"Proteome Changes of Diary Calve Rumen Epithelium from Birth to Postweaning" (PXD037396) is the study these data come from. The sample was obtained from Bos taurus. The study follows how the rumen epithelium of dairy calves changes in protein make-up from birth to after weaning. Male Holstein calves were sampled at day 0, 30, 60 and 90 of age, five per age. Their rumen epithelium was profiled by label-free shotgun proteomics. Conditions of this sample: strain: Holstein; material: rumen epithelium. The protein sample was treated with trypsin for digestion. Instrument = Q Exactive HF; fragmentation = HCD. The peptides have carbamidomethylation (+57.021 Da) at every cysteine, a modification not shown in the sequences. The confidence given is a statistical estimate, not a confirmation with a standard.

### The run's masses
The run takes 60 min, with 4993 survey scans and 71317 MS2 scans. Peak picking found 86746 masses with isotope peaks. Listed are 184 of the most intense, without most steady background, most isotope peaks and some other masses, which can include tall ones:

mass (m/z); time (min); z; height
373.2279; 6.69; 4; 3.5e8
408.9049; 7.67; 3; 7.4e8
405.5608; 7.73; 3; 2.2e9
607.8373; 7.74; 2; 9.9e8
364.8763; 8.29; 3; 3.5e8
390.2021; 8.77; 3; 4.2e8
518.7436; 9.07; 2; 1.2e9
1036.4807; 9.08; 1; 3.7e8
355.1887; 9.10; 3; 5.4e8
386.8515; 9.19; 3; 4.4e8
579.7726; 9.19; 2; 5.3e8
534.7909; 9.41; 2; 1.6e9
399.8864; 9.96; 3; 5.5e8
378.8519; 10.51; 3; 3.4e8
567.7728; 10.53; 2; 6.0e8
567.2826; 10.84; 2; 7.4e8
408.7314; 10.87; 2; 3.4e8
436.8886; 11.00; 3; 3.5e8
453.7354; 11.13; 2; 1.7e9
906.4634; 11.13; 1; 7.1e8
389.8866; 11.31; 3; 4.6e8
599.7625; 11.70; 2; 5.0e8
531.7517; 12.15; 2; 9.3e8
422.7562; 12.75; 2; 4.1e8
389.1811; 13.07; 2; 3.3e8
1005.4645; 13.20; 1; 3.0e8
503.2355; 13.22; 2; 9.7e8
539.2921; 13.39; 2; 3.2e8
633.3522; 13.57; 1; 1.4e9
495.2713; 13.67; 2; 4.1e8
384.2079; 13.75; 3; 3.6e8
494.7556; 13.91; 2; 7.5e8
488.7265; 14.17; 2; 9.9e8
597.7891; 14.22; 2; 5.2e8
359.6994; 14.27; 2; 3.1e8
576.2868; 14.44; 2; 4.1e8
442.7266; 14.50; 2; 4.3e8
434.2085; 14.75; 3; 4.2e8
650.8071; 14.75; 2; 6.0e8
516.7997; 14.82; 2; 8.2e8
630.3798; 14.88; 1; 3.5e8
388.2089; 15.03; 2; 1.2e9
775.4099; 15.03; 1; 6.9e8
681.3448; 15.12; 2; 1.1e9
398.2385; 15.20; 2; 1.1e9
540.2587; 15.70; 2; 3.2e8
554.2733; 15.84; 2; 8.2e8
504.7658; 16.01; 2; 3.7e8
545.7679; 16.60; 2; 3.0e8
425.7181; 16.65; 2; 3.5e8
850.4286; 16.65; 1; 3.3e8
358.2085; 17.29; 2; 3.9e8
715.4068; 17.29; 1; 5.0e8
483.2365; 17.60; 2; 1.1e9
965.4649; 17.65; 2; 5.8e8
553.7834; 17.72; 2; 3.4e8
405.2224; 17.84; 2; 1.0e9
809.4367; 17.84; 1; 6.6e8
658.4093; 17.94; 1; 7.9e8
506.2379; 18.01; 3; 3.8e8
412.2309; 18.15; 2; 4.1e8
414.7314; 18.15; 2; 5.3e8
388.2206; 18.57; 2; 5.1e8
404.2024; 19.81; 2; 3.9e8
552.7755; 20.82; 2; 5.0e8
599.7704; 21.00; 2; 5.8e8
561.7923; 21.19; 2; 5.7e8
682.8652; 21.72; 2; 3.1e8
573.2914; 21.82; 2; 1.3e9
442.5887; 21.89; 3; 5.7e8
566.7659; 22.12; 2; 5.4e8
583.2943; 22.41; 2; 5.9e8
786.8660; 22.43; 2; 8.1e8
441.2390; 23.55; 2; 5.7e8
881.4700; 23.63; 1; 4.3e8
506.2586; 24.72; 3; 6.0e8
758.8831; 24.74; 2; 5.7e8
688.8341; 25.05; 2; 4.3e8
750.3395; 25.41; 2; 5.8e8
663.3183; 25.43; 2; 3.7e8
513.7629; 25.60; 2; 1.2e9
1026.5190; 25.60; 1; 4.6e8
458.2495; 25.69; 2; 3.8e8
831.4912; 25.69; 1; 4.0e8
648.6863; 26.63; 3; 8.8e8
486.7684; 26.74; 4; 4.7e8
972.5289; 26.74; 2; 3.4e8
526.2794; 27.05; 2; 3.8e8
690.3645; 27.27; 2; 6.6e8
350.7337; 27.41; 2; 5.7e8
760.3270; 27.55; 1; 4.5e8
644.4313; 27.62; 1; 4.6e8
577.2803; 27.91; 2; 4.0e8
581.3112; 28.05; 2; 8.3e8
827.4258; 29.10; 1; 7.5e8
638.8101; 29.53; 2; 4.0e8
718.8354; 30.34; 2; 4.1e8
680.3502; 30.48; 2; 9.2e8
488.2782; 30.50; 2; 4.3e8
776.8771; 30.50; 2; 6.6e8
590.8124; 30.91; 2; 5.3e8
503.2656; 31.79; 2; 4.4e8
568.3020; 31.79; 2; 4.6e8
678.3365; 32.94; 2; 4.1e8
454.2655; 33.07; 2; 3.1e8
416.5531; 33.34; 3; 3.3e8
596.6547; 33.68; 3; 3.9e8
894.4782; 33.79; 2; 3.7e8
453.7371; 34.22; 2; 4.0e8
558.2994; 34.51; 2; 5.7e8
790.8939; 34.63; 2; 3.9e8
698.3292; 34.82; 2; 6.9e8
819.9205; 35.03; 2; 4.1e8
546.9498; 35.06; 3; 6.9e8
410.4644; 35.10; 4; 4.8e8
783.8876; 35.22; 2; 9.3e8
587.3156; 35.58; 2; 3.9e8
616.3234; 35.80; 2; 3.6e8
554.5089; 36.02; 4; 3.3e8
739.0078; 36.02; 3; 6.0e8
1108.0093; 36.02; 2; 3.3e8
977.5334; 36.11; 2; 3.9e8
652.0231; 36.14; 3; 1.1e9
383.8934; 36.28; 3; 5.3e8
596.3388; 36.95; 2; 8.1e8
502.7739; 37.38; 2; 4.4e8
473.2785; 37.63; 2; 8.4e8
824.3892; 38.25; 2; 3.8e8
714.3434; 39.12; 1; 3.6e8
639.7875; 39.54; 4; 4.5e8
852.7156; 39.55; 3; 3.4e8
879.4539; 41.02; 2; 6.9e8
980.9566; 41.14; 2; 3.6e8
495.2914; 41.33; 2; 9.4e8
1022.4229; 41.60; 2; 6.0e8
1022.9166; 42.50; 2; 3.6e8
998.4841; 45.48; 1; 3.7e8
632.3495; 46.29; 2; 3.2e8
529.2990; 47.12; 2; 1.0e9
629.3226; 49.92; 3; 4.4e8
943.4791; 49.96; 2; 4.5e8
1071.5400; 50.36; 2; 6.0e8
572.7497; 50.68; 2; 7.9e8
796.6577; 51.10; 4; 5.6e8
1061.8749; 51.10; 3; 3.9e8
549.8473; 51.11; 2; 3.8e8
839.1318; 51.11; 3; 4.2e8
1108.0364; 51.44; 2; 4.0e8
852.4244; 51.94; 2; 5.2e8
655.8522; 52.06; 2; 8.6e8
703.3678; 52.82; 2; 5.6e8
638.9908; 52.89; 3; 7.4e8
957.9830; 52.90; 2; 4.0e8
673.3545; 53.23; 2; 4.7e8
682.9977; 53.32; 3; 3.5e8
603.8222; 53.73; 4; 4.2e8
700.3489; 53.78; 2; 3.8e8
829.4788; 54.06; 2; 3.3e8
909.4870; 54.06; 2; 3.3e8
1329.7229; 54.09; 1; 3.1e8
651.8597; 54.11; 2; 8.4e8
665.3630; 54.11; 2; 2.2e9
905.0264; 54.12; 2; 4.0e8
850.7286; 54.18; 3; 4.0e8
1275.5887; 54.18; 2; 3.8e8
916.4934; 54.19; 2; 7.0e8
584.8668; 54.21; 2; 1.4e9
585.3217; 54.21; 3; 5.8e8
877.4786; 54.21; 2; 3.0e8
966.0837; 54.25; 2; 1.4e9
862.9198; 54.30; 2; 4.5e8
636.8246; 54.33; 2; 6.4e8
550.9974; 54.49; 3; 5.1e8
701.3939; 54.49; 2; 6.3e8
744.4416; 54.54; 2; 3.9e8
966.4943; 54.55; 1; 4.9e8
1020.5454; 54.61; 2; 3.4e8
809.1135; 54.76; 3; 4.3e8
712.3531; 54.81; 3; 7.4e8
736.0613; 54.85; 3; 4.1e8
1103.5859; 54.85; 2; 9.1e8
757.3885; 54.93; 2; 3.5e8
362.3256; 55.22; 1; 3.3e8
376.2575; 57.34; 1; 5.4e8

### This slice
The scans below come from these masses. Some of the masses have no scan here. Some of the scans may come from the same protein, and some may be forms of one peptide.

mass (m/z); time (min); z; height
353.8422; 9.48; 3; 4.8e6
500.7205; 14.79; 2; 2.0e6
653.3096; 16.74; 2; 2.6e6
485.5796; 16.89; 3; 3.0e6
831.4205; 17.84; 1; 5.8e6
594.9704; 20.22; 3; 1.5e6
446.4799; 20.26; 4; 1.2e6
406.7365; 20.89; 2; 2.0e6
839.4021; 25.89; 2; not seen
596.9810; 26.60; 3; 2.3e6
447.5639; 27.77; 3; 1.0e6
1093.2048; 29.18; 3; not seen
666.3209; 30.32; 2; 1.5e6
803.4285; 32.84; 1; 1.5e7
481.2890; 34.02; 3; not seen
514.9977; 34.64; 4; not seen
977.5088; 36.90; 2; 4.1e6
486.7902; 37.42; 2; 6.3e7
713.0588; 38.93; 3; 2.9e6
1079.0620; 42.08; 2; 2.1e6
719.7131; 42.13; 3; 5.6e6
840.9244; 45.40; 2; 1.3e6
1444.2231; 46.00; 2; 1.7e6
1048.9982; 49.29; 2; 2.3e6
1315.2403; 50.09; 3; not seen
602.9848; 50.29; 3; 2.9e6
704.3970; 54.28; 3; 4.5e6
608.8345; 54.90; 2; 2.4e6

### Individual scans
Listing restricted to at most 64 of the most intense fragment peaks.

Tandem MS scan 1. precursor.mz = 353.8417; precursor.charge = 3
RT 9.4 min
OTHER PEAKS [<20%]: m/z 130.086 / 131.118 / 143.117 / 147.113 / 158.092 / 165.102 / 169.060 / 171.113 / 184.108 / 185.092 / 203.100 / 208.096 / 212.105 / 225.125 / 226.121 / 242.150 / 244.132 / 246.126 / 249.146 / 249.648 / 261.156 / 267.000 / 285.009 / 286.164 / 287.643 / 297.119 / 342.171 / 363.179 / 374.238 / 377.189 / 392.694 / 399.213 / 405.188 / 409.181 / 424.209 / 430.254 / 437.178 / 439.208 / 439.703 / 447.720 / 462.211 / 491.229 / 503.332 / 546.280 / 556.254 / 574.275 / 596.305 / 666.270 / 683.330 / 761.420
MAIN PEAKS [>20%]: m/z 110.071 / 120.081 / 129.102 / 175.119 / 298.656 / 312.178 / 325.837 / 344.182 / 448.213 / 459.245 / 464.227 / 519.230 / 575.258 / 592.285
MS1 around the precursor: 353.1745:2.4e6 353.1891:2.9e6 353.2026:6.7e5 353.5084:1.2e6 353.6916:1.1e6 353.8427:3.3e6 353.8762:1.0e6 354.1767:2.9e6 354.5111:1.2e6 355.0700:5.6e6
Identified fragments: 175.119 -> y1 +R | 312.178 -> y2 +H | 459.245 -> y3 +F | 596.305 -> y4 +H | 298.656 -> y4++ | 683.330 -> y5 +S | 342.171 -> y5++ | 392.694 -> y6++ +T | 158.092 -> y1-NH3 | 447.720 -> y7-H2O++ | 448.213 -> y7-NH3++ | 110.071 -> immonium H | 120.081 -> immonium F
Top candidate: FQTSHFHR (prob. 0.99)
From: Family with sequence similarity 83 member H (FAM83H, A0A3Q1M4P9)

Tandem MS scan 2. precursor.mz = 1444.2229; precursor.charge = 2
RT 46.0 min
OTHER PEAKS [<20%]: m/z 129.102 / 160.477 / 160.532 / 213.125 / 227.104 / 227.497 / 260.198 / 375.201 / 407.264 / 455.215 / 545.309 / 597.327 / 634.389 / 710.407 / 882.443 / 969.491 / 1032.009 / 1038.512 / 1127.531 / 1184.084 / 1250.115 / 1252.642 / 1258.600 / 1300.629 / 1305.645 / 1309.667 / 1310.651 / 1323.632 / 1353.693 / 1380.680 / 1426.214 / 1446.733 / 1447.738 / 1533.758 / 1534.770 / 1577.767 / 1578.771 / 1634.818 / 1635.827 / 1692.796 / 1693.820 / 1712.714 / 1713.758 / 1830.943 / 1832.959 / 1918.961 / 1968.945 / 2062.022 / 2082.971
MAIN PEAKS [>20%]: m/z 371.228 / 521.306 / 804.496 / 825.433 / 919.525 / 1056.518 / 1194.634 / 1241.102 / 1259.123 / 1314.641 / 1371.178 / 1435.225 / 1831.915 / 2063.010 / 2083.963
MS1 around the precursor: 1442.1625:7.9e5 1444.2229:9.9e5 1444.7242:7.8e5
Identified fragments: 260.198 -> y2 +IK | 407.264 -> y3 +F | 521.306 -> y4 +N | 634.389 -> y5 +I | 804.496 -> y7 +GL | 919.525 -> y8 +N[Deamidated] | 1194.634 -> y11 +SST | 1309.667 -> y12 +D | 1446.733 -> y13 +H | 1533.758 -> y14 +S | 1634.818 -> y15 +T | 1830.943 -> y17 +PV | 2062.022 -> y20 +GSS | 1258.600 -> y24++ | 371.228 -> b3 +KIE | 597.327 -> b5 +PE | 710.407 -> b6 +L | 825.433 -> b7 +D | 882.443 -> b8 +G | 969.491 -> b9 +S | 1056.518 -> b10 +S | 1252.642 -> b12 +PV | 1353.693 -> b13 +T | 1577.767 -> b15 +SH | 1692.796 -> b16 +D | 2082.971 -> b20 | 129.102 -> y1-H2O | 1250.115 -> y24-NH3++ | 1314.641 -> y25-NH3++ | 1371.178 -> y26-NH3++ | 1038.512 -> b10-H2O | 1435.225 -> parent-NH3++ | 227.104 -> EP internal | 375.201 -> INF internal | 455.215 -> PELD internal | 1447.738 -> y13 13C | 1534.770 -> y14 13C | 1578.771 -> b15 13C | 1635.827 -> y15 13C | 2063.010 -> y20 13C | 2083.963 -> b20 13C
Top candidate: KIEPELDGSSPVTSHDSSTN[Deamidated]GLINFIK at M+1 (prob. 0.90)
From: Glucose-6-phosphate isomerase (GPI, Q3ZBD7)

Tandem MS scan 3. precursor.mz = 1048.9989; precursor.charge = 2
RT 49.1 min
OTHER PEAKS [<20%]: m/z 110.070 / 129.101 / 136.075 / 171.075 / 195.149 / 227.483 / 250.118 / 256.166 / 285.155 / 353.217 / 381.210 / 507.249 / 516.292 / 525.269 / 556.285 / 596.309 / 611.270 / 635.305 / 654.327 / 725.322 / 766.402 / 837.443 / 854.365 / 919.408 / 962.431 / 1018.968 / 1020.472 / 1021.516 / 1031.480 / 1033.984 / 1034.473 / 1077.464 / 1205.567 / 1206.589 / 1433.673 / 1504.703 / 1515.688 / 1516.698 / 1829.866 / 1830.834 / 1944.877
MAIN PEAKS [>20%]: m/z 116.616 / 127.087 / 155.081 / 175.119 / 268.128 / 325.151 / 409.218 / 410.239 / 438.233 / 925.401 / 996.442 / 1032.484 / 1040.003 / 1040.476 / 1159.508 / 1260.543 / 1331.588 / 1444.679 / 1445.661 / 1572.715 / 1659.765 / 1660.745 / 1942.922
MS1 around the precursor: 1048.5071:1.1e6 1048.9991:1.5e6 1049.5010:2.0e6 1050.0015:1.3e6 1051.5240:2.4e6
Identified fragments: 175.119 -> y1 +R | 409.218 -> y3 +SF | 611.270 -> y5 +SD | 725.322 -> y6 +N | 854.365 -> y7 +E | 925.401 -> y8 +A | 996.442 -> y9 +A | 1159.508 -> y10 +Y | 1260.543 -> y11 +T | 1331.588 -> y12 +A | 1444.679 -> y13 +L | 1515.688 -> y14 +A | 1572.715 -> y15 +G | 1659.765 -> y16 +S | 1829.866 -> y18 +GI | 1942.922 -> y19 +P[Oxidation] | 1020.472 -> y20++ +P | 155.081 -> b2 +GP | 268.128 -> b3 +P[Oxidation] | 325.151 -> b4 +G | 438.233 -> b5 +I | 525.269 -> b6 +S | 766.402 -> b9 +GAL | 837.443 -> b10 +A | 250.118 -> b3-H2O | 507.249 -> b6-H2O | 635.305 -> b8-H2O | 127.087 -> a2 | 410.239 -> a5 | 1040.003 -> parent-H2O++ | 1040.476 -> parent-NH3++ | 171.075 -> P[Oxidation]G internal | 256.166 -> ALA internal | 381.210 -> PP[Oxidation]GI internal | 136.075 -> immonium Y | 1516.698 -> y14 13C
Top candidate: GPP[Oxidation]GISGALATYAAENSDSFR (prob. 0.85)
From: Collagen alpha-1(XVII) chain (COL17A1, A6QPB3)

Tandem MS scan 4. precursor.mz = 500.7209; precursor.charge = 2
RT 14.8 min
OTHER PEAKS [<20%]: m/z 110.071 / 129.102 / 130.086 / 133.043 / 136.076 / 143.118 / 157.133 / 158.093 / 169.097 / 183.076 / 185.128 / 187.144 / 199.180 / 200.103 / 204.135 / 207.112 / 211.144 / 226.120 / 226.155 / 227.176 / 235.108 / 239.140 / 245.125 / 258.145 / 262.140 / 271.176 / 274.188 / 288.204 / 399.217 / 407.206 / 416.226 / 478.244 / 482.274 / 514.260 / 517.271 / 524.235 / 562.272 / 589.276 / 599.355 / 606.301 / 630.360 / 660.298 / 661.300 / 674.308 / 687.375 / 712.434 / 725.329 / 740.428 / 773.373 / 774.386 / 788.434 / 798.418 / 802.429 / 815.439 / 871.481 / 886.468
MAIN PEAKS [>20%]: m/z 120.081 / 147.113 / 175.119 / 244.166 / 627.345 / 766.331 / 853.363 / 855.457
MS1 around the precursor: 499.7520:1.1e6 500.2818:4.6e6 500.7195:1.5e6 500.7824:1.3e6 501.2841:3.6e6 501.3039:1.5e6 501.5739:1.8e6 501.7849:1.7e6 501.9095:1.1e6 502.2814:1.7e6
Identified fragments: 175.119 -> y1 +R | 407.206 -> y3 +MT | 478.244 -> y4 +A | 606.301 -> y5 +Q | 766.331 -> y6 +C | 853.363 -> y7 +S | 235.108 -> b2 +FS | 158.093 -> y1-NH3 | 589.276 -> y5-NH3 | 207.112 -> a2 | 120.081 -> immonium F | 133.043 -> immonium C(cam)
Top candidate: FSCQAMTR (prob. 0.99)
From: Family with sequence similarity 83 member H (FAM83H, A0A3Q1M4P9)

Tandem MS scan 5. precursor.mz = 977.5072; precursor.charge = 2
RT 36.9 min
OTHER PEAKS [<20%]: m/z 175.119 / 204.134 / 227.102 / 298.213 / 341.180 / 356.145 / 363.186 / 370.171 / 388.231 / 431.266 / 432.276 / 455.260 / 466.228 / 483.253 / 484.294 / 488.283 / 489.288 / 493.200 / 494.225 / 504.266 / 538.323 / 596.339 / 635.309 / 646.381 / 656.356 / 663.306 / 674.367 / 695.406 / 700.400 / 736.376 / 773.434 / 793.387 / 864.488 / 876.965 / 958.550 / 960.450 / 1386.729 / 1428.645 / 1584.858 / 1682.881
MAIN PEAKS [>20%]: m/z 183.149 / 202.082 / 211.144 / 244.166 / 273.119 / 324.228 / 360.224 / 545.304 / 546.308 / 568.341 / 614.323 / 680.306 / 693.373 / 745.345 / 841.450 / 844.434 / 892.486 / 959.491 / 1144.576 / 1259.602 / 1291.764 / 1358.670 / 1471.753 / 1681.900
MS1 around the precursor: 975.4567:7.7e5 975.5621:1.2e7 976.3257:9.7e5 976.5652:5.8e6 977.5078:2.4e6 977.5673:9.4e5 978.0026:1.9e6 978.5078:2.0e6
Identified fragments: 175.119 -> y1 +R | 388.231 -> y3 +VN | 614.323 -> y5 +PE | 844.434 -> y7 +VM | 1144.576 -> y10 +GKD | 1259.602 -> y11 +D | 1358.670 -> y12 +V | 1471.753 -> y13 +L | 736.376 -> y13++ | 1681.900 -> y15 +PI | 841.450 -> y15++ | 876.965 -> y16++ +A | 202.082 -> b2 +SN | 273.119 -> b3 +A | 370.171 -> b4 +P | 483.253 -> b5 +I | 596.339 -> b6 +L | 695.406 -> b7 +V | 466.228 -> b5-NH3 | 455.260 -> a5 | 568.341 -> a6 | 183.149 -> PI-CO internal | 211.144 -> PI internal | 227.102 -> PE internal | 324.228 -> PIL internal | 538.323 -> PILVD internal
Top candidate: SNAPILVDGKDVMPEVNR (prob. 0.99)
From: Glucose-6-phosphate isomerase (GPI, Q3ZBD7)

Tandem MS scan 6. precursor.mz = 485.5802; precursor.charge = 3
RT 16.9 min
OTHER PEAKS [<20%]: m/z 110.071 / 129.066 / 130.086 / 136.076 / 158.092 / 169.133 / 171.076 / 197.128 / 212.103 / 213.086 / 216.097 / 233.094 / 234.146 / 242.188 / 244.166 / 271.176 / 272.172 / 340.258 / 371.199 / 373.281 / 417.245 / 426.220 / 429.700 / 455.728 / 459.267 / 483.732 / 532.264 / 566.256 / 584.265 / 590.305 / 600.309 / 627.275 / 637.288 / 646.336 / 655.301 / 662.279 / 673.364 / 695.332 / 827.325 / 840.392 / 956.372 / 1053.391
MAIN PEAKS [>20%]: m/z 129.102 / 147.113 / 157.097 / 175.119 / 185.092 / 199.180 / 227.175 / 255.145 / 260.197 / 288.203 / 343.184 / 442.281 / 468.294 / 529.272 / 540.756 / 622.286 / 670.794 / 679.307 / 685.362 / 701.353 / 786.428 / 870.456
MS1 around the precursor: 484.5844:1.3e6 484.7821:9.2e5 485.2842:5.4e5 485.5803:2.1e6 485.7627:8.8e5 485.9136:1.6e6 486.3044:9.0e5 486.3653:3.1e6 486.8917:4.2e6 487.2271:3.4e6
Identified fragments: 147.113 -> y1 +K | 234.146 -> y2 +S | 371.199 -> y3 +H | 529.272 -> y5 +AS | 600.309 -> y6 +A | 701.353 -> y7 +T | 213.086 -> b2 +DP | 584.265 -> b7 | 655.301 -> b8 +A | 129.102 -> y1-H2O | 130.086 -> y1-NH3 | 566.256 -> b7-H2O | 637.288 -> b8-H2O | 185.092 -> a2 | 110.071 -> immonium H
Top candidate: DPGGVGTAVTAASHSK (prob. 0.99)
From: Family with sequence similarity 83 member H (FAM83H, A0A3Q1M4P9)

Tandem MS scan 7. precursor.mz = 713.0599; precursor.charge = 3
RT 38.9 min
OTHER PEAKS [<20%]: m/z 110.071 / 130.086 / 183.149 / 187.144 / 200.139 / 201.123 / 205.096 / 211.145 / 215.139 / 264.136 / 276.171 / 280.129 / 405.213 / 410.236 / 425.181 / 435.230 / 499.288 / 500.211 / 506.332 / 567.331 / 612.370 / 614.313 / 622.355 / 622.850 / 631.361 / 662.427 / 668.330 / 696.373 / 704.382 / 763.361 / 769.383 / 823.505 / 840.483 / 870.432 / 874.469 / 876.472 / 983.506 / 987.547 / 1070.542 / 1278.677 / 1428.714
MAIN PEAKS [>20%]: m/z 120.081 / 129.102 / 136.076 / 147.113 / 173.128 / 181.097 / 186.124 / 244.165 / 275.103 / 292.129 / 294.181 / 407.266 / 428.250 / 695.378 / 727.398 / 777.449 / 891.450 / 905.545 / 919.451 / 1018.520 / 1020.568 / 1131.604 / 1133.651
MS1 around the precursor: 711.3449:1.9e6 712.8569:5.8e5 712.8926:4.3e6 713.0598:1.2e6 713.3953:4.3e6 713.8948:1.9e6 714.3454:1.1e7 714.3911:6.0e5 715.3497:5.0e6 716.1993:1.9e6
Identified fragments: 147.113 -> y1 +K | 244.165 -> y2 +P | 668.330 -> y6 | 769.383 -> y7 +T | 870.432 -> y8 +T | 983.506 -> y9 +L | 1070.542 -> y10 +S | 1428.714 -> y14 | 876.472 -> y17++ +PLL | 201.123 -> b2 +SI | 823.505 -> b9 | 129.102 -> y1-H2O | 130.086 -> y1-NH3 | 874.469 -> b18-NH3++ | 173.128 -> a2 | 110.071 -> immonium H | 120.081 -> immonium F
Top candidate: SIGKPLLGGPFSLTTHTGEPK (prob. 0.99)
From: Protein SCO1 homolog, mitochondrial (SCO1, A1A4J8)
Probable second peptide in the scan: YQLDKDGVVLFK [z=2] - 292.129 -> b2 | 294.181 -> y2 | 405.213 -> b3 | 407.266 -> y3 | 506.332 -> y4 | 662.427 -> y6 | 763.361 -> b6 | 777.449 -> y7 | 905.545 -> y8 | 919.451 -> b8 | 1018.520 -> b9 | 1020.568 -> y9 | 1131.604 -> b10 | 1133.651 -> y10 | 1278.677 -> b11

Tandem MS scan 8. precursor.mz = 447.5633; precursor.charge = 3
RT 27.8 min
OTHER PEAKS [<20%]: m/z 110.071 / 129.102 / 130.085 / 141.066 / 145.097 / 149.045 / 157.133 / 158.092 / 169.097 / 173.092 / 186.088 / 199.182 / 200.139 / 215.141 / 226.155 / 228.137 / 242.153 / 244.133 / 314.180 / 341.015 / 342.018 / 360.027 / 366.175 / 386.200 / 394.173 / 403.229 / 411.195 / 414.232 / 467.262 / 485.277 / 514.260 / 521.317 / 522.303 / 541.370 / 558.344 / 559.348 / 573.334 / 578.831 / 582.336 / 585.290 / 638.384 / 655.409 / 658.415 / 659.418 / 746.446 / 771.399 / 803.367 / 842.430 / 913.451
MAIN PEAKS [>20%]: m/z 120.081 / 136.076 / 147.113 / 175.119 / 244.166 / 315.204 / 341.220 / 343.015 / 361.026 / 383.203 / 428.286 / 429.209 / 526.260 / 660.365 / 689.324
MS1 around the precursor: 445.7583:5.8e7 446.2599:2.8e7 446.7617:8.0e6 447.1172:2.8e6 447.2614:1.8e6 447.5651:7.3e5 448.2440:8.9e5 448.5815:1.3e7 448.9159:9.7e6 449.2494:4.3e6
Identified fragments: 175.119 -> y1 +R | 514.260 -> y4 +AHM | 585.290 -> y5 +A | 842.430 -> y8 +GSI | 913.451 -> y9 +A | 186.088 -> b2 +NA | 411.195 -> b4-NH3 | 158.092 -> a2 | 110.071 -> immonium H
Top candidate: NAEIAGSIAAHMR (prob. 0.90)
From: Protein SCO1 homolog, mitochondrial (SCO1, A1A4J8)

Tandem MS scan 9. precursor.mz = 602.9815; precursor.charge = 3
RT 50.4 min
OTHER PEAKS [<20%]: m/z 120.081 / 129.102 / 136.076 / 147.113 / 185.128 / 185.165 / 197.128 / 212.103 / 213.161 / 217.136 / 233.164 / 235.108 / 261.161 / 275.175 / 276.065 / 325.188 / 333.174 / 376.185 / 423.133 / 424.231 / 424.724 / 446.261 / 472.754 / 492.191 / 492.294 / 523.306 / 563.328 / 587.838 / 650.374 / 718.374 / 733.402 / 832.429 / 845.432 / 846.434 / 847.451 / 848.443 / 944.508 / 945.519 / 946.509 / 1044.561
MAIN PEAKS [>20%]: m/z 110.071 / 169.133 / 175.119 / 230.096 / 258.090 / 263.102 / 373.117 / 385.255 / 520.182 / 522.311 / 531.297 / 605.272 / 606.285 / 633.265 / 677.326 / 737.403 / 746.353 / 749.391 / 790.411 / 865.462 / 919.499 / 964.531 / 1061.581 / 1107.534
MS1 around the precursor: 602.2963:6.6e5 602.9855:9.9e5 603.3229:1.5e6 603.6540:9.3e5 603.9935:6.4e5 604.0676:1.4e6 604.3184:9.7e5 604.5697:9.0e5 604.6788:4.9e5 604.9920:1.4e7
Identified fragments: 175.119 -> y1 +R | 385.255 -> y3 +PI | 522.311 -> y4 +H | 650.374 -> y5 +Q | 737.403 -> y6 +S | 865.462 -> y7 +Q | 964.531 -> y8 +V | 1061.581 -> y9 +P | 531.297 -> y9++ | 587.838 -> y10++ +I | 258.090 -> b2 +PC | 373.117 -> b3 +D | 520.182 -> b4 +F | 633.265 -> b5 +L | 746.353 -> b6 +I | 847.451 -> y7-H2O | 848.443 -> y7-NH3 | 424.231 -> y7-H2O++ | 424.724 -> y7-NH3++ | 1044.561 -> y9-NH3 | 846.434 -> y14-H2O++ | 230.096 -> a2 | 492.191 -> a4 | 605.272 -> a5 | 169.133 -> PV-CO internal | 197.128 -> PV internal | 233.164 -> FL-CO internal | 235.108 -> DF-CO internal | 261.161 -> FL internal | 263.102 -> DF internal | 276.065 -> CD internal | 325.188 -> PVQ internal | 376.185 -> DFL internal | 423.133 -> CDF internal | 110.071 -> immonium H | 120.081 -> immonium F
Top candidate: PCDFLIPVQSQHPIR (prob. 0.99)
From: Glucose-6-phosphate isomerase (GPI, Q3ZBD7)

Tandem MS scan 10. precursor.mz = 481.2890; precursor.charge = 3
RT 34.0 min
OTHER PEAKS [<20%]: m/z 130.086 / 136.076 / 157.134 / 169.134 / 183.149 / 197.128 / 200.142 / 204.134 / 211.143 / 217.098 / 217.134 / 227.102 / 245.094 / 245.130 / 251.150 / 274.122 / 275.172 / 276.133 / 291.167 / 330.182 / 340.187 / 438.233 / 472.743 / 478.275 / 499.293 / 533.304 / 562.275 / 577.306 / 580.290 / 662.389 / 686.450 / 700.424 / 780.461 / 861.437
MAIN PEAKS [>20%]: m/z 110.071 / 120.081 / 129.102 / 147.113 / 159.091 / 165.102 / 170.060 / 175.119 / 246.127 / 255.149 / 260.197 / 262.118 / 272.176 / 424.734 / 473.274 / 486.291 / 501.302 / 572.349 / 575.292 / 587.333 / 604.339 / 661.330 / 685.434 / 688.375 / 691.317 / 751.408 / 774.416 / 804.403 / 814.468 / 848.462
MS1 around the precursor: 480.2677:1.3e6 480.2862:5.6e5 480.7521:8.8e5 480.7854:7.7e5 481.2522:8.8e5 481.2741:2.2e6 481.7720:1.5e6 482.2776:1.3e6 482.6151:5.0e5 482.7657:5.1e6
Identified fragments: 147.113 -> y1 +K | 275.172 -> y3 +GA | 473.274 -> y5 +PT | 780.461 -> y8 +PPL | 478.275 -> b5 | 662.389 -> b7 +LA | 129.102 -> y1-H2O | 130.086 -> y1-NH3 | 157.134 -> a2 | 110.071 -> immonium H
Top candidate: LAVGHLAPPLPTGAK (prob. 0.90)
From: Lanosterol 14-alpha demethylase (CYP51A1, Q4PJW3)

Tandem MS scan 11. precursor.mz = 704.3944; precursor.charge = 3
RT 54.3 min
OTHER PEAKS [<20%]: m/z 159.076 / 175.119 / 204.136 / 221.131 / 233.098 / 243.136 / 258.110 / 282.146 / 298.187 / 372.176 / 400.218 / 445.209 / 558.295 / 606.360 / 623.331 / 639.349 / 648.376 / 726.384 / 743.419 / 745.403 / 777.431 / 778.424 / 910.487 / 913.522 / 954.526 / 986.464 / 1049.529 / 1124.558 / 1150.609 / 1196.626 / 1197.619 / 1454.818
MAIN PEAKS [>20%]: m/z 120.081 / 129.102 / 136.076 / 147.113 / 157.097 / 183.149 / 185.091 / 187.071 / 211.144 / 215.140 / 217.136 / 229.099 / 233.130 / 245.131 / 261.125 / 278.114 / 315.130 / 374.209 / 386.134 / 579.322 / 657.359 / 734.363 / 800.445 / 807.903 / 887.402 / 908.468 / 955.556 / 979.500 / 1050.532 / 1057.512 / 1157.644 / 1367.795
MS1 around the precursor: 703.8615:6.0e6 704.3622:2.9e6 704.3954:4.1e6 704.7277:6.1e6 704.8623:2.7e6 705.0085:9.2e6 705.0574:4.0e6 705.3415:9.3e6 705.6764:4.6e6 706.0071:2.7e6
Identified fragments: 147.113 -> y1 +K | 204.136 -> y2 +G | 606.360 -> y6 | 743.419 -> y7 +H | 800.445 -> y8 +G | 913.522 -> y9 +L | 1157.644 -> y11 +PF | 579.322 -> y11++ | 1367.795 -> y13 +PI | 1454.818 -> y14 +S | 777.431 -> y15++ +V | 185.091 -> b2 +SP | 282.146 -> b3 +P | 445.209 -> b4 +Y | 558.295 -> b5 +I | 657.359 -> b6 +V | 954.526 -> b9 +SPI | 129.102 -> y1-H2O | 639.349 -> b6-H2O | 726.384 -> b7-H2O | 157.097 -> a2 | 374.209 -> PYI internal | 623.331 -> PFLGHA internal | 120.081 -> immonium F | 136.076 -> immonium Y
Top candidate: SPPYIVSPIPFLGHAIAFGK (prob. 0.99)
From: Lanosterol 14-alpha demethylase (CYP51A1, Q4PJW3)

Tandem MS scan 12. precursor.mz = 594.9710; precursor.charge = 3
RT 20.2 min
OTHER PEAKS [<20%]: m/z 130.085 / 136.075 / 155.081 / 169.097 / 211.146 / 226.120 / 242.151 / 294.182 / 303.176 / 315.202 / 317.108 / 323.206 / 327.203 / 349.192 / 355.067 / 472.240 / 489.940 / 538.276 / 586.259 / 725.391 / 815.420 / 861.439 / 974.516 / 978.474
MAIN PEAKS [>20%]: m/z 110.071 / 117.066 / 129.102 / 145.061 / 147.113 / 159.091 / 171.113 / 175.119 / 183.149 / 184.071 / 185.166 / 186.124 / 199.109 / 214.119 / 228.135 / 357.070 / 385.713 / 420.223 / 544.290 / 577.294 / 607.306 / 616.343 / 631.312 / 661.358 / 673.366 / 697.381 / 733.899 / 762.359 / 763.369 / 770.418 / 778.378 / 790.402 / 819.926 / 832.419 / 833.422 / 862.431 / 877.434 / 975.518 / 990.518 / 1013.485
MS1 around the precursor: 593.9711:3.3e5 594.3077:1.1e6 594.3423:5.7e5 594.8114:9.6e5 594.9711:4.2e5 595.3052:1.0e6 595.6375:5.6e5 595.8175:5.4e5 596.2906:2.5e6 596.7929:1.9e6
Identified fragments: 147.113 -> y1 +K | 420.223 -> y3 +SW | 616.343 -> y5 +PV | 673.366 -> y6 +G | 770.418 -> y7 +P | 385.713 -> y7++ | 733.899 -> y13++ | 819.926 -> y15++ +GD | 145.061 -> b2 +GS | 317.108 -> b4 +GD | 1013.485 -> b10 | 129.102 -> y1-H2O | 130.085 -> y1-NH3 | 725.391 -> y13-NH3++ | 184.071 -> b3-H2O | 117.066 -> a2 | 697.381 -> PMRPSK internal | 159.091 -> immonium W
Top candidate: GSGDPMRPSKPGPVSWK (prob. 0.90)
From: Protein SCO1 homolog, mitochondrial (SCO1, A1A4J8)
Probable second peptide in the scan: TPLSESGITQR [z=2] - 175.119 -> y1 | 199.109 -> b2 | 303.176 -> y2 | 661.358 -> y6 | 790.402 -> y7 | 877.434 -> y8 | 990.518 -> y9

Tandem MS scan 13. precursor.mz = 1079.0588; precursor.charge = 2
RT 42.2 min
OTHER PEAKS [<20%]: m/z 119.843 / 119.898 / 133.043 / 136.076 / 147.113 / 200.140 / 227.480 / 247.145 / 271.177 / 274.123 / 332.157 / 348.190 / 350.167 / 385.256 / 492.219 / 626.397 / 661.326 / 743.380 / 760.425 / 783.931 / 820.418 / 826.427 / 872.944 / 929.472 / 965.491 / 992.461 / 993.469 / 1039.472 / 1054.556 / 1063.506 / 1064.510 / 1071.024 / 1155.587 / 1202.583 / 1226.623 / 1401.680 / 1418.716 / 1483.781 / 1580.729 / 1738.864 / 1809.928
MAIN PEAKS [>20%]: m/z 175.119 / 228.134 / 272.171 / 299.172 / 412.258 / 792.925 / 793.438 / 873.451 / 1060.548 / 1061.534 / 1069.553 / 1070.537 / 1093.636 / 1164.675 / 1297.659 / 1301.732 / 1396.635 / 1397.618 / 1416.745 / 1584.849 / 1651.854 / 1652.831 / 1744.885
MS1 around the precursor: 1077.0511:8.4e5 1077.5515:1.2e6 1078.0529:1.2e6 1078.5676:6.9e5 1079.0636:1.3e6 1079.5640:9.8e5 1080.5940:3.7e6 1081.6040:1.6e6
Identified fragments: 147.113 -> y1 +K | 1054.556 -> y9 | 1155.587 -> y10 +T | 1226.623 -> y11 +A | 1297.659 -> y12 +A | 1483.781 -> y14 +SV | 1651.854 -> y16 +PA | 826.427 -> y16++ | 1738.864 -> y17 +S | 1809.928 -> y18 +A | 247.145 -> b2 +VF | 348.190 -> b3 +T | 743.380 -> b8-H2O | 1070.537 -> parent-NH3++
Top candidate: VFTASPASVAATSFSEDTLKK (prob. 0.99)
From: Collagen alpha-1(XVII) chain (COL17A1, A6QPB3)

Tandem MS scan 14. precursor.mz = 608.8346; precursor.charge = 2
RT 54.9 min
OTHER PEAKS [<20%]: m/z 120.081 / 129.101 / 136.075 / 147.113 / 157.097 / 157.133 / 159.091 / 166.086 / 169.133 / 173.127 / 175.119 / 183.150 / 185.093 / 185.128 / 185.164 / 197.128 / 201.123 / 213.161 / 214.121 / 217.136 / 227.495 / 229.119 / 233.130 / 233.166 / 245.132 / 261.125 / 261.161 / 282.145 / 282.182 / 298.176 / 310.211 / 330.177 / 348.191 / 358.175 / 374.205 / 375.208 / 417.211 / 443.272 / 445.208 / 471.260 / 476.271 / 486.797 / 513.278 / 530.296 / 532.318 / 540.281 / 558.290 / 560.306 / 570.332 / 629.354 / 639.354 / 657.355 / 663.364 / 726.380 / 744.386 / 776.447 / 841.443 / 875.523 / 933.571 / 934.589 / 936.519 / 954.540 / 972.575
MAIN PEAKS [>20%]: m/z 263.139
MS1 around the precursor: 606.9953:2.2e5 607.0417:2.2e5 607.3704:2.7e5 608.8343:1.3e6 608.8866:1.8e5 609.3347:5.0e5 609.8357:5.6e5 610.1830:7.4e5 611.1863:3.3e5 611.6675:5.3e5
Compared with scan 11, this peptide measures about 894.51 Da lighter. Shared peaks include scan 11's b2, b3, b4, b5, b6 and b9. Moved by the same mass: scan 11's y11 to 263.139 (y2 here), y14 to 560.306 (y5 here).
Identified fragments: 166.086 -> y1 +F | 263.139 -> y2 +P | 560.306 -> y5 +SPI | 185.093 -> b2 +SP | 282.145 -> b3 +P | 445.208 -> b4 +Y | 558.290 -> b5 +I | 657.355 -> b6 +V | 744.386 -> b7 +S | 841.443 -> b8 +P | 954.540 -> b9 +I | 540.281 -> b5-H2O | 639.354 -> b6-H2O | 726.380 -> b7-H2O | 936.519 -> b9-H2O | 157.097 -> a2 | 417.211 -> a4 | 530.296 -> a5 | 185.164 -> IV-CO internal | 213.161 -> IV internal | 233.130 -> PY-CO internal | 261.125 -> PY internal | 298.176 -> SPI internal | 358.175 -> PPY internal | 374.205 -> PYI internal | 471.260 -> PPYI internal | 120.081 -> immonium F | 136.075 -> immonium Y
Top candidate: SPPYIVSPIPF (prob. 0.99)
From: Lanosterol 14-alpha demethylase (CYP51A1, Q4PJW3)

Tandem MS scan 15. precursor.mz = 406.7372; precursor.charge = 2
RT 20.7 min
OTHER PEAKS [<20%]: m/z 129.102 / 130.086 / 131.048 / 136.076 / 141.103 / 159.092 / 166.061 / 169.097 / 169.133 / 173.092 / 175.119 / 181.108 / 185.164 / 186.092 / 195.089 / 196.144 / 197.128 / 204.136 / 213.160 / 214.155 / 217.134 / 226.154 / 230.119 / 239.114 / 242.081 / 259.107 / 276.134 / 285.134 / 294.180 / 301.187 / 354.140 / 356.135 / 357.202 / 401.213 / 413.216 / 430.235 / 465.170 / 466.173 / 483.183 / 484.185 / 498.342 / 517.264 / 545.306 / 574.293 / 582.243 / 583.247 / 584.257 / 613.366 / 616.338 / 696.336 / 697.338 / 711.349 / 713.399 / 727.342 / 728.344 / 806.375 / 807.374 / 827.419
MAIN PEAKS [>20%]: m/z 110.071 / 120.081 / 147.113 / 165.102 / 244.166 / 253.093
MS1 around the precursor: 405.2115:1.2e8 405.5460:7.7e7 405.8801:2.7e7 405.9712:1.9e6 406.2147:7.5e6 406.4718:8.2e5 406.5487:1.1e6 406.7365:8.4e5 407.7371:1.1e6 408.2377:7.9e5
Identified fragments: 147.113 -> y1 +K | 204.136 -> y2 +G | 301.187 -> y3 +P | 545.306 -> y5 +PF | 616.338 -> y6 +A | 713.399 -> y7 +P | 357.202 -> y7++ | 197.128 -> b2 +VP | 129.102 -> y1-H2O | 130.086 -> y1-NH3 | 169.133 -> a2 | 413.216 -> PAPF internal | 120.081 -> immonium F
Top candidate: VPAPFPGK (prob. 0.99)
From: Family with sequence similarity 83 member H (FAM83H, A0A3Q1M4P9)

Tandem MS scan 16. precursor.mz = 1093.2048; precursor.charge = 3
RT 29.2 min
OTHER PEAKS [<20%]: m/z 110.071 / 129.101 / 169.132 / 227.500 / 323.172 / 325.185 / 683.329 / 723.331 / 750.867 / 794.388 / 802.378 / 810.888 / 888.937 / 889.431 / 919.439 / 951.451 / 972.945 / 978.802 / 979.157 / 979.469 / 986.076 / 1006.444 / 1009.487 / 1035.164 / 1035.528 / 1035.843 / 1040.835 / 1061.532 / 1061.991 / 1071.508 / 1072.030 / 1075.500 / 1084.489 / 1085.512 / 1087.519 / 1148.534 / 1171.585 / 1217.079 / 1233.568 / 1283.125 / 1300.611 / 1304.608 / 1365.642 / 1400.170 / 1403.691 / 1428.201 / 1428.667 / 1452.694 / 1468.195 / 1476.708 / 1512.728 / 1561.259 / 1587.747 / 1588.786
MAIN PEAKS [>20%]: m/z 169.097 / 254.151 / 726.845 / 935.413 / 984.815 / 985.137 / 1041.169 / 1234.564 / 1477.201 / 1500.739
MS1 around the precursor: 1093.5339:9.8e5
Identified fragments: 723.331 -> y6 | 935.413 -> y8 +PD | 1006.444 -> y9 +A | 1233.568 -> y12 +GGL | 1304.608 -> y13 +A | 1403.691 -> y14 +V | 1500.739 -> y15 +P | 750.867 -> y15++ | 1587.747 -> y16 +S | 794.388 -> y16++ | 1300.611 -> y26++ | 1428.201 -> y29++ +GPT | 1476.708 -> y30++ +P | 1040.835 -> y32+++ +PA | 254.151 -> b3 +GVP | 325.185 -> b4 +A | 888.937 -> b19++ | 1171.585 -> b26++ | 1468.195 -> y30-NH3++ | 129.101 -> a2 | 323.172 -> PAPG internal | 110.071 -> immonium H | 889.431 -> b19++ 13C | 1041.169 -> y32+++ 13C | 1234.564 -> y12 13C | 1477.201 -> y30++ 13C
Top candidate: GVPAPGPTPAHSSPELGHSPVAGGLAPDMSDKDK at M+1 (prob. 0.90)
From: Family with sequence similarity 83 member H (FAM83H, A0A3Q1M4P9)

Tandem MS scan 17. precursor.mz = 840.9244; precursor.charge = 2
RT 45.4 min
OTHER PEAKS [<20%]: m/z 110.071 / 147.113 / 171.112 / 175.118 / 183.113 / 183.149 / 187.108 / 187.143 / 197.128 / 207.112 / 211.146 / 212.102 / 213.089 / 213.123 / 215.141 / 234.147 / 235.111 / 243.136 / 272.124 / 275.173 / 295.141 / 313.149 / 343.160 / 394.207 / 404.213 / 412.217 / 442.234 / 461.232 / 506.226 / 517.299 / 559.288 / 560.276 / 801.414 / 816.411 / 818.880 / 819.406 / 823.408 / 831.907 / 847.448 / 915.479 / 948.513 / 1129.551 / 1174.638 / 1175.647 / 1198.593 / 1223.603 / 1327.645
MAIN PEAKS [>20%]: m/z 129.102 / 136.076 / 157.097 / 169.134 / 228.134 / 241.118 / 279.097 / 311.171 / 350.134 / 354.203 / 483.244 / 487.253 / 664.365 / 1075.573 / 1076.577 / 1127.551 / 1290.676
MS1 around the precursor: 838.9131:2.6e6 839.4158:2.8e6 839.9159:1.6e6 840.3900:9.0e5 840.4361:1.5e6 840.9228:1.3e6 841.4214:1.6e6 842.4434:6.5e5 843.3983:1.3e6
Identified fragments: 147.113 -> y1 +K | 275.173 -> y2 +Q | 404.213 -> y3 +E | 517.299 -> y4 +L | 664.365 -> y5 +F | 1076.577 -> y9 | 1175.647 -> y10 +V | 1290.676 -> y11 +D | 157.097 -> b2 +GV | 228.134 -> b3 +A | 506.226 -> b5 +YD | 847.448 -> y7-NH3 | 129.102 -> a2 | 831.907 -> parent-H2O++ | 350.134 -> AYD internal | 560.276 -> PN[Deamidated]TVF internal | 136.076 -> immonium Y
Top candidate: GVAYDVPN[Deamidated]TVFLEQK (prob. 0.95)
From: Lanosterol 14-alpha demethylase (CYP51A1, Q4PJW3)

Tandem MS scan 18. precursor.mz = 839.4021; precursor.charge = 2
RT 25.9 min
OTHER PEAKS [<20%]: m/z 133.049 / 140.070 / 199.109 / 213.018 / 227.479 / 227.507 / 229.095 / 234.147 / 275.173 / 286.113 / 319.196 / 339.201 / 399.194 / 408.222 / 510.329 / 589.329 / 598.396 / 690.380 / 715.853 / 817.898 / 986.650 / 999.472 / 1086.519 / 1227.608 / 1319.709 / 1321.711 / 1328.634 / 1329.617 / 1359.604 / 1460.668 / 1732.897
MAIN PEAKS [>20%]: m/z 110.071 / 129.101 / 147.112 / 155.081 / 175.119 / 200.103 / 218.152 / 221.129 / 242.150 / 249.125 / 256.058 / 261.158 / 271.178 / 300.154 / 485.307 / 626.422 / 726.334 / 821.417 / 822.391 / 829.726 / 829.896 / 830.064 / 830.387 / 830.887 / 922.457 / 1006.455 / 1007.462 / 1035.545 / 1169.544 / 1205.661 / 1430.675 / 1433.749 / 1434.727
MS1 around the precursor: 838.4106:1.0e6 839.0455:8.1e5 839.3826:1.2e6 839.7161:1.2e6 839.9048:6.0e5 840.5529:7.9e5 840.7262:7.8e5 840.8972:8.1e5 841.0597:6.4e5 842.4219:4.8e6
Identified fragments: 147.112 -> y1 +K | 218.152 -> y2 +A | 319.196 -> y3 +T | 1328.634 -> y12 | 249.125 -> b2 +TF | 922.457 -> b8 | 1359.604 -> b12 | 1460.668 -> b13 +T | 129.101 -> y1-H2O | 1006.455 -> b9-NH3 | 221.129 -> a2 | 830.387 -> parent-H2O++ | 830.887 -> parent-NH3++ | 1007.462 -> b9-NH3 13C
Top candidate: TFTTQETITNAETAK, carrying a sodium ion in place of a proton (+21.982 Da) at an undetermined site (prob. 0.30)
From: Glucose-6-phosphate isomerase (GPI, Q3ZBD7), if the peptide is right

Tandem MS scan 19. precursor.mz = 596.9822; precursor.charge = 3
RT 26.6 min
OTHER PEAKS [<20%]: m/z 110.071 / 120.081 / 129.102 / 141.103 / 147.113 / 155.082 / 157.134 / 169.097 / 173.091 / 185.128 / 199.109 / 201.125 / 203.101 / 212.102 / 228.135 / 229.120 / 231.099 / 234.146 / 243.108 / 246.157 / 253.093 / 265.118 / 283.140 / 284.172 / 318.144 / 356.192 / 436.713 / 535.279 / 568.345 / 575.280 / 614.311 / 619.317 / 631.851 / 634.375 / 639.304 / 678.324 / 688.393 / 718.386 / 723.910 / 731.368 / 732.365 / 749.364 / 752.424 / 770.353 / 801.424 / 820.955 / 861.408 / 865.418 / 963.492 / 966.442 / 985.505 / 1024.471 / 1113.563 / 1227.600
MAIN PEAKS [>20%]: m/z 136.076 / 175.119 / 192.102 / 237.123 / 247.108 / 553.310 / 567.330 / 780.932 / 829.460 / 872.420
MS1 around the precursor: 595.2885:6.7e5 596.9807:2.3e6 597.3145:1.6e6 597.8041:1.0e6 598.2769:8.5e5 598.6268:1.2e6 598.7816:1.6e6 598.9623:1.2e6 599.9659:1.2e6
Identified fragments: 175.119 -> y1 +R | 567.330 -> y10++ | 631.851 -> y11++ +E | 688.393 -> y12++ +L | 723.910 -> y13++ +A | 752.424 -> y14++ +G | 780.932 -> y15++ +G | 829.460 -> y16++ +P | 553.310 -> y16+++ | 228.135 -> y4-NH3++ | 212.102 -> PGG internal | 283.140 -> PGGA internal | 110.071 -> immonium H
Top candidate: MPGGALEPHTGLRPLSR (prob. 0.90)
From: Family with sequence similarity 83 member H (FAM83H, A0A3Q1M4P9)

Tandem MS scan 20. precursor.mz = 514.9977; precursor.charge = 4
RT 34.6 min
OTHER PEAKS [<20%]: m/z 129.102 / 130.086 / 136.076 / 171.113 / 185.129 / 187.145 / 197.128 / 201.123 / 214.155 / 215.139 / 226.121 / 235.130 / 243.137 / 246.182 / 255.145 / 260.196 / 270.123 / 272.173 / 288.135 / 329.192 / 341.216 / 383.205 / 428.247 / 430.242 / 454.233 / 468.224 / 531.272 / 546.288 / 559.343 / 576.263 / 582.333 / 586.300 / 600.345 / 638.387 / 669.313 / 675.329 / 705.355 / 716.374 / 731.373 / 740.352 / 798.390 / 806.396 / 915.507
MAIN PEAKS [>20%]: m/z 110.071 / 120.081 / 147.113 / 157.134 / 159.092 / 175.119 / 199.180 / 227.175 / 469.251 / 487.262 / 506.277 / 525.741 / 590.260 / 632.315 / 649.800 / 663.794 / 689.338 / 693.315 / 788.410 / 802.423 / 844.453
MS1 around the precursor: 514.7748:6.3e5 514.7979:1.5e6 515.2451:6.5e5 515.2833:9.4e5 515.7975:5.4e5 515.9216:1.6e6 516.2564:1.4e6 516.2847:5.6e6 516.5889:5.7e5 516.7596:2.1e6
Identified fragments: 175.119 -> y1 +R | 272.173 -> y2 +P | 329.192 -> y3 +G | 430.242 -> y4 +T | 487.262 -> y5 +G | 600.345 -> y6 +L | 586.300 -> b6 | 798.390 -> b8 +PD | 468.224 -> b9++ +H | 525.741 -> b10++ +D | 590.260 -> b11++ +E | 663.794 -> b12++ +F | 255.145 -> y2-NH3 | 469.251 -> y5-H2O | 235.130 -> y5-H2O++ | 582.333 -> y6-H2O | 110.071 -> immonium H | 120.081 -> immonium F
Top candidate: AGRPGFPDHDEFMLGTGPR (prob. 0.99)
From: Family with sequence similarity 83 member H (FAM83H, A0A3Q1M4P9)

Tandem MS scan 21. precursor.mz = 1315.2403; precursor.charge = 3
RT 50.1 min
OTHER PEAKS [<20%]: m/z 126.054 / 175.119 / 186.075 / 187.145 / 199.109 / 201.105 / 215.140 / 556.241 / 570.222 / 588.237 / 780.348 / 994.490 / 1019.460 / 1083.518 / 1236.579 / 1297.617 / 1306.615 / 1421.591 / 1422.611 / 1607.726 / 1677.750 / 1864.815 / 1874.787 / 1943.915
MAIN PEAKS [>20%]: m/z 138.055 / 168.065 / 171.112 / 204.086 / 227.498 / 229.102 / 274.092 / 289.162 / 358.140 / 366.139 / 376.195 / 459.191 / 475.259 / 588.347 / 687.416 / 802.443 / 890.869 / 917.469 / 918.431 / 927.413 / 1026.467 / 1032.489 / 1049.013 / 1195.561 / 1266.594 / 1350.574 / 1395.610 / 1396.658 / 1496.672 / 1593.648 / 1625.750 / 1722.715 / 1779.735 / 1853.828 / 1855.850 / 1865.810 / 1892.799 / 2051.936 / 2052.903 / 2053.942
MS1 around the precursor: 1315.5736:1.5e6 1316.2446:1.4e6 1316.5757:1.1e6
Identified fragments: 175.119 -> y1 +R | 289.162 -> y3 +GG | 376.195 -> y4 +S | 475.259 -> y5 +V | 588.347 -> y6 +L | 687.416 -> y7 +V | 802.443 -> y8 +D | 917.469 -> y9 +D | 1032.489 -> y10 +D | 1195.561 -> y11 +Y | 1266.594 -> y12 +A | 1496.672 -> y14 +TE | 1625.750 -> y15 +E | 1853.828 -> y17 +PM | 927.413 -> y17++ | 2051.936 -> y19 +PT | 1026.467 -> y19++ | 215.140 -> b2 +LT | 1019.460 -> b9 | 1350.574 -> b12 +SED | 1421.591 -> b13 +A | 1593.648 -> b15 +GD | 1722.715 -> b16 +E | 1779.735 -> b17 +G | 1892.799 -> b18 +L | 1607.726 -> y15-H2O | 1874.787 -> b18-H2O | 187.145 -> a2 | 1864.815 -> a18 | 171.112 -> GL internal | 199.109 -> PT internal | 201.105 -> PM-CO internal | 229.102 -> PM internal | 459.191 -> TPME internal | 556.241 -> PTPME internal | 588.237 -> PMETE internal | 1865.810 -> a18 13C
Top candidate: LTSYLSGCHSEDAGDEGLPTPMETEAYDDDVLVSGGR (prob. 0.99)
From: Family with sequence similarity 83 member H (FAM83H, A0A3Q1M4P9)

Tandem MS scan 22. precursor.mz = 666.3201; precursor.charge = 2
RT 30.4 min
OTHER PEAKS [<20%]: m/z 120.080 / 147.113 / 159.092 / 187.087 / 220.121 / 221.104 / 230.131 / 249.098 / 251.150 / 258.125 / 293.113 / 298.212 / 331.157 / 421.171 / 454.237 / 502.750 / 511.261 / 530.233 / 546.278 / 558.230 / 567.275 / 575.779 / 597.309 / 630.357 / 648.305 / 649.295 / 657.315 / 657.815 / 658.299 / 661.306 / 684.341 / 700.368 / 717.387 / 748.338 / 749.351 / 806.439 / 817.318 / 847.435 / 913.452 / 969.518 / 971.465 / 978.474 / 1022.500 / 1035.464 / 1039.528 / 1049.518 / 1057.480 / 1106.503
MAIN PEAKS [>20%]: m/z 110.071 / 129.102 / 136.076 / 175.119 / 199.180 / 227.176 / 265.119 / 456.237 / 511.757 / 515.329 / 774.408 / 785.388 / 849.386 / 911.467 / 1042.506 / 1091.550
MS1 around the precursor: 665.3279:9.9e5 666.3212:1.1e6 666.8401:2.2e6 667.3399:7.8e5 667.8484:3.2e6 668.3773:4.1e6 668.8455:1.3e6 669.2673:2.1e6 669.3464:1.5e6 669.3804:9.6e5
Identified fragments: 175.119 -> y1 +R | 515.329 -> y4 +LNL | 630.357 -> y5 +D | 717.387 -> y6 +S | 774.408 -> y7 +G | 911.467 -> y8 +H | 456.237 -> y8++ | 1039.528 -> y9 +Q | 293.113 -> b2 +YE | 421.171 -> b3 +Q | 558.230 -> b4 +H | 817.318 -> b7 +GSD | 700.368 -> y6-NH3 | 1022.500 -> y9-NH3 | 511.261 -> y9-H2O++ | 511.757 -> y9-NH3++ | 575.779 -> y10-H2O++ | 265.119 -> a2 | 530.233 -> a4 | 657.315 -> parent-H2O++ | 110.071 -> immonium H | 136.076 -> immonium Y
Top candidate: YEQHGSDLNLR (prob. 0.99)
From: Glucose-6-phosphate isomerase (GPI, Q3ZBD7)

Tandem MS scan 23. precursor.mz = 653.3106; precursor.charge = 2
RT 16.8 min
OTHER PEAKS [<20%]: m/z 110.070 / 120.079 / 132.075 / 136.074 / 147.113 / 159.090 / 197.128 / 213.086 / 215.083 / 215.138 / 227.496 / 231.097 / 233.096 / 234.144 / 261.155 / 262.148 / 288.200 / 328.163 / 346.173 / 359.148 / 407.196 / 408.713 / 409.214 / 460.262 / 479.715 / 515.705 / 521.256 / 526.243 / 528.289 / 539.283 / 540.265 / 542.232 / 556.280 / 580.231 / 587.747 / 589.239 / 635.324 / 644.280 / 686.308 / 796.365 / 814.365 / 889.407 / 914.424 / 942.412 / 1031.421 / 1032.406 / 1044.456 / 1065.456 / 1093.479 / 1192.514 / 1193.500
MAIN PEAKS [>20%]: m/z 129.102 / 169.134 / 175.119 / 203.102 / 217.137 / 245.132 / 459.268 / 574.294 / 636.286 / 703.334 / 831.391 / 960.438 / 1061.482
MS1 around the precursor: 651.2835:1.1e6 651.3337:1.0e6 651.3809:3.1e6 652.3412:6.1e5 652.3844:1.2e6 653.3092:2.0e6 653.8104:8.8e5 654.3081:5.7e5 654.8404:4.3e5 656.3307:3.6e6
Identified fragments: 175.119 -> y1 +R | 288.200 -> y2 +L | 459.268 -> y4 +GN | 574.294 -> y5 +N[Deamidated] | 703.334 -> y6 +E | 831.391 -> y7 +Q | 960.438 -> y8 +E | 1061.482 -> y9 +T | 1192.514 -> y10 +M | 245.132 -> b2 +LM | 346.173 -> b3 +T | 686.308 -> y6-NH3 | 814.365 -> y7-NH3 | 407.196 -> y7-H2O++ | 942.412 -> y8-H2O | 1044.456 -> y9-NH3 | 328.163 -> b3-H2O | 217.137 -> a2 | 203.102 -> TE-CO internal | 213.086 -> TE-H2O internal | 215.083 -> MT-H2O internal | 231.097 -> TE internal | 233.096 -> MT internal
Top candidate: LMTEQEN[Deamidated]GNLR (prob. 0.98)
From: Collagen alpha-1(XVII) chain (COL17A1, A6QPB3)

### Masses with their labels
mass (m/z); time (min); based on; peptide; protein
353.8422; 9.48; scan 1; FQTSHFHR; FAM83H
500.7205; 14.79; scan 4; FSCQAMTR; FAM83H
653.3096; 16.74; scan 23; LMTEQEN[Deamidated]GNLR; COL17A1
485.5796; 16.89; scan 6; DPGGVGTAVTAASHSK; FAM83H
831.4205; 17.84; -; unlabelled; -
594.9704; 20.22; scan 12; GSGDPMRPSKPGPVSWK; SCO1
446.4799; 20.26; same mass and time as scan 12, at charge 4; GSGDPMRPSKPGPVSWK; SCO1
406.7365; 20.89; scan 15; VPAPFPGK; FAM83H
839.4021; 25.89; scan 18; TFTTQETITNAETAK with a sodium ion in place of a proton (+21.982 Da) (unlocalised) (only a guess); GPI, if the peptide is right
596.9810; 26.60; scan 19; MPGGALEPHTGLRPLSR; FAM83H
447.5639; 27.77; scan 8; NAEIAGSIAAHMR; SCO1
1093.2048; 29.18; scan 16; GVPAPGPTPAHSSPELGHSPVAGGLAPDMSDKDK at M+1; FAM83H
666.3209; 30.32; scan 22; YEQHGSDLNLR; GPI
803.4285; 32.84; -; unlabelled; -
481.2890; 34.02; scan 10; LAVGHLAPPLPTGAK; CYP51A1
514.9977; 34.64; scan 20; AGRPGFPDHDEFMLGTGPR; FAM83H
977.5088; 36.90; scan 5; SNAPILVDGKDVMPEVNR; GPI
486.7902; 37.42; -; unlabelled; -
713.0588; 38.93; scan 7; SIGKPLLGGPFSLTTHTGEPK; SCO1
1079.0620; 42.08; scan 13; VFTASPASVAATSFSEDTLKK; COL17A1
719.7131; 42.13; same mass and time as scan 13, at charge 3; VFTASPASVAATSFSEDTLKK; COL17A1
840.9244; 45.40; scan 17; GVAYDVPN[Deamidated]TVFLEQK; CYP51A1
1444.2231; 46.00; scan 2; KIEPELDGSSPVTSHDSSTN[Deamidated]GLINFIK at M+1; GPI
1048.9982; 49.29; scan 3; GPP[Oxidation]GISGALATYAAENSDSFR; COL17A1
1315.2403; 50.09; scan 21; LTSYLSGCHSEDAGDEGLPTPMETEAYDDDVLVSGGR; FAM83H
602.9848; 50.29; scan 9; PCDFLIPVQSQHPIR; GPI
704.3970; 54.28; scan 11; SPPYIVSPIPFLGHAIAFGK; CYP51A1
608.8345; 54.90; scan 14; SPPYIVSPIPF; CYP51A1

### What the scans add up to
- Scans 1, 4, 6, 15, 16, 19, 20 and 21: 8 peptides of Family with sequence similarity 83 member H (FAM83H, A0A3Q1M4P9). These scans cover residues 553-569, 635-642, 670-688, 740-747, 775-811, 824-831, 941-956 and 1249-1282 of its 1372 residues.
- Scans 2, 5, 9 and 22: 4 peptides of Glucose-6-phosphate isomerase (GPI, Q3ZBD7). These scans cover residues 17-27, 107-124, 403-417 and 524-550 of its 557 residues. Scan 18 may belong here too.
- Scans 3, 13 and 23: 3 peptides of Collagen alpha-1(XVII) chain (COL17A1, A6QPB3). These scans cover residues 371-391, 562-572 and 1227-1247 of its 1473 residues.
- Scans 7, 8 and 12: 3 peptides of Protein SCO1 homolog, mitochondrial (SCO1, A1A4J8). These scans cover residues 84-100, 134-154 and 287-299 of its 305 residues.
- Scans 10, 11, 14 and 17: 4 peptides of Lanosterol 14-alpha demethylase (CYP51A1, Q4PJW3). These scans cover residues 44-78 and 141-155 of its 502 residues.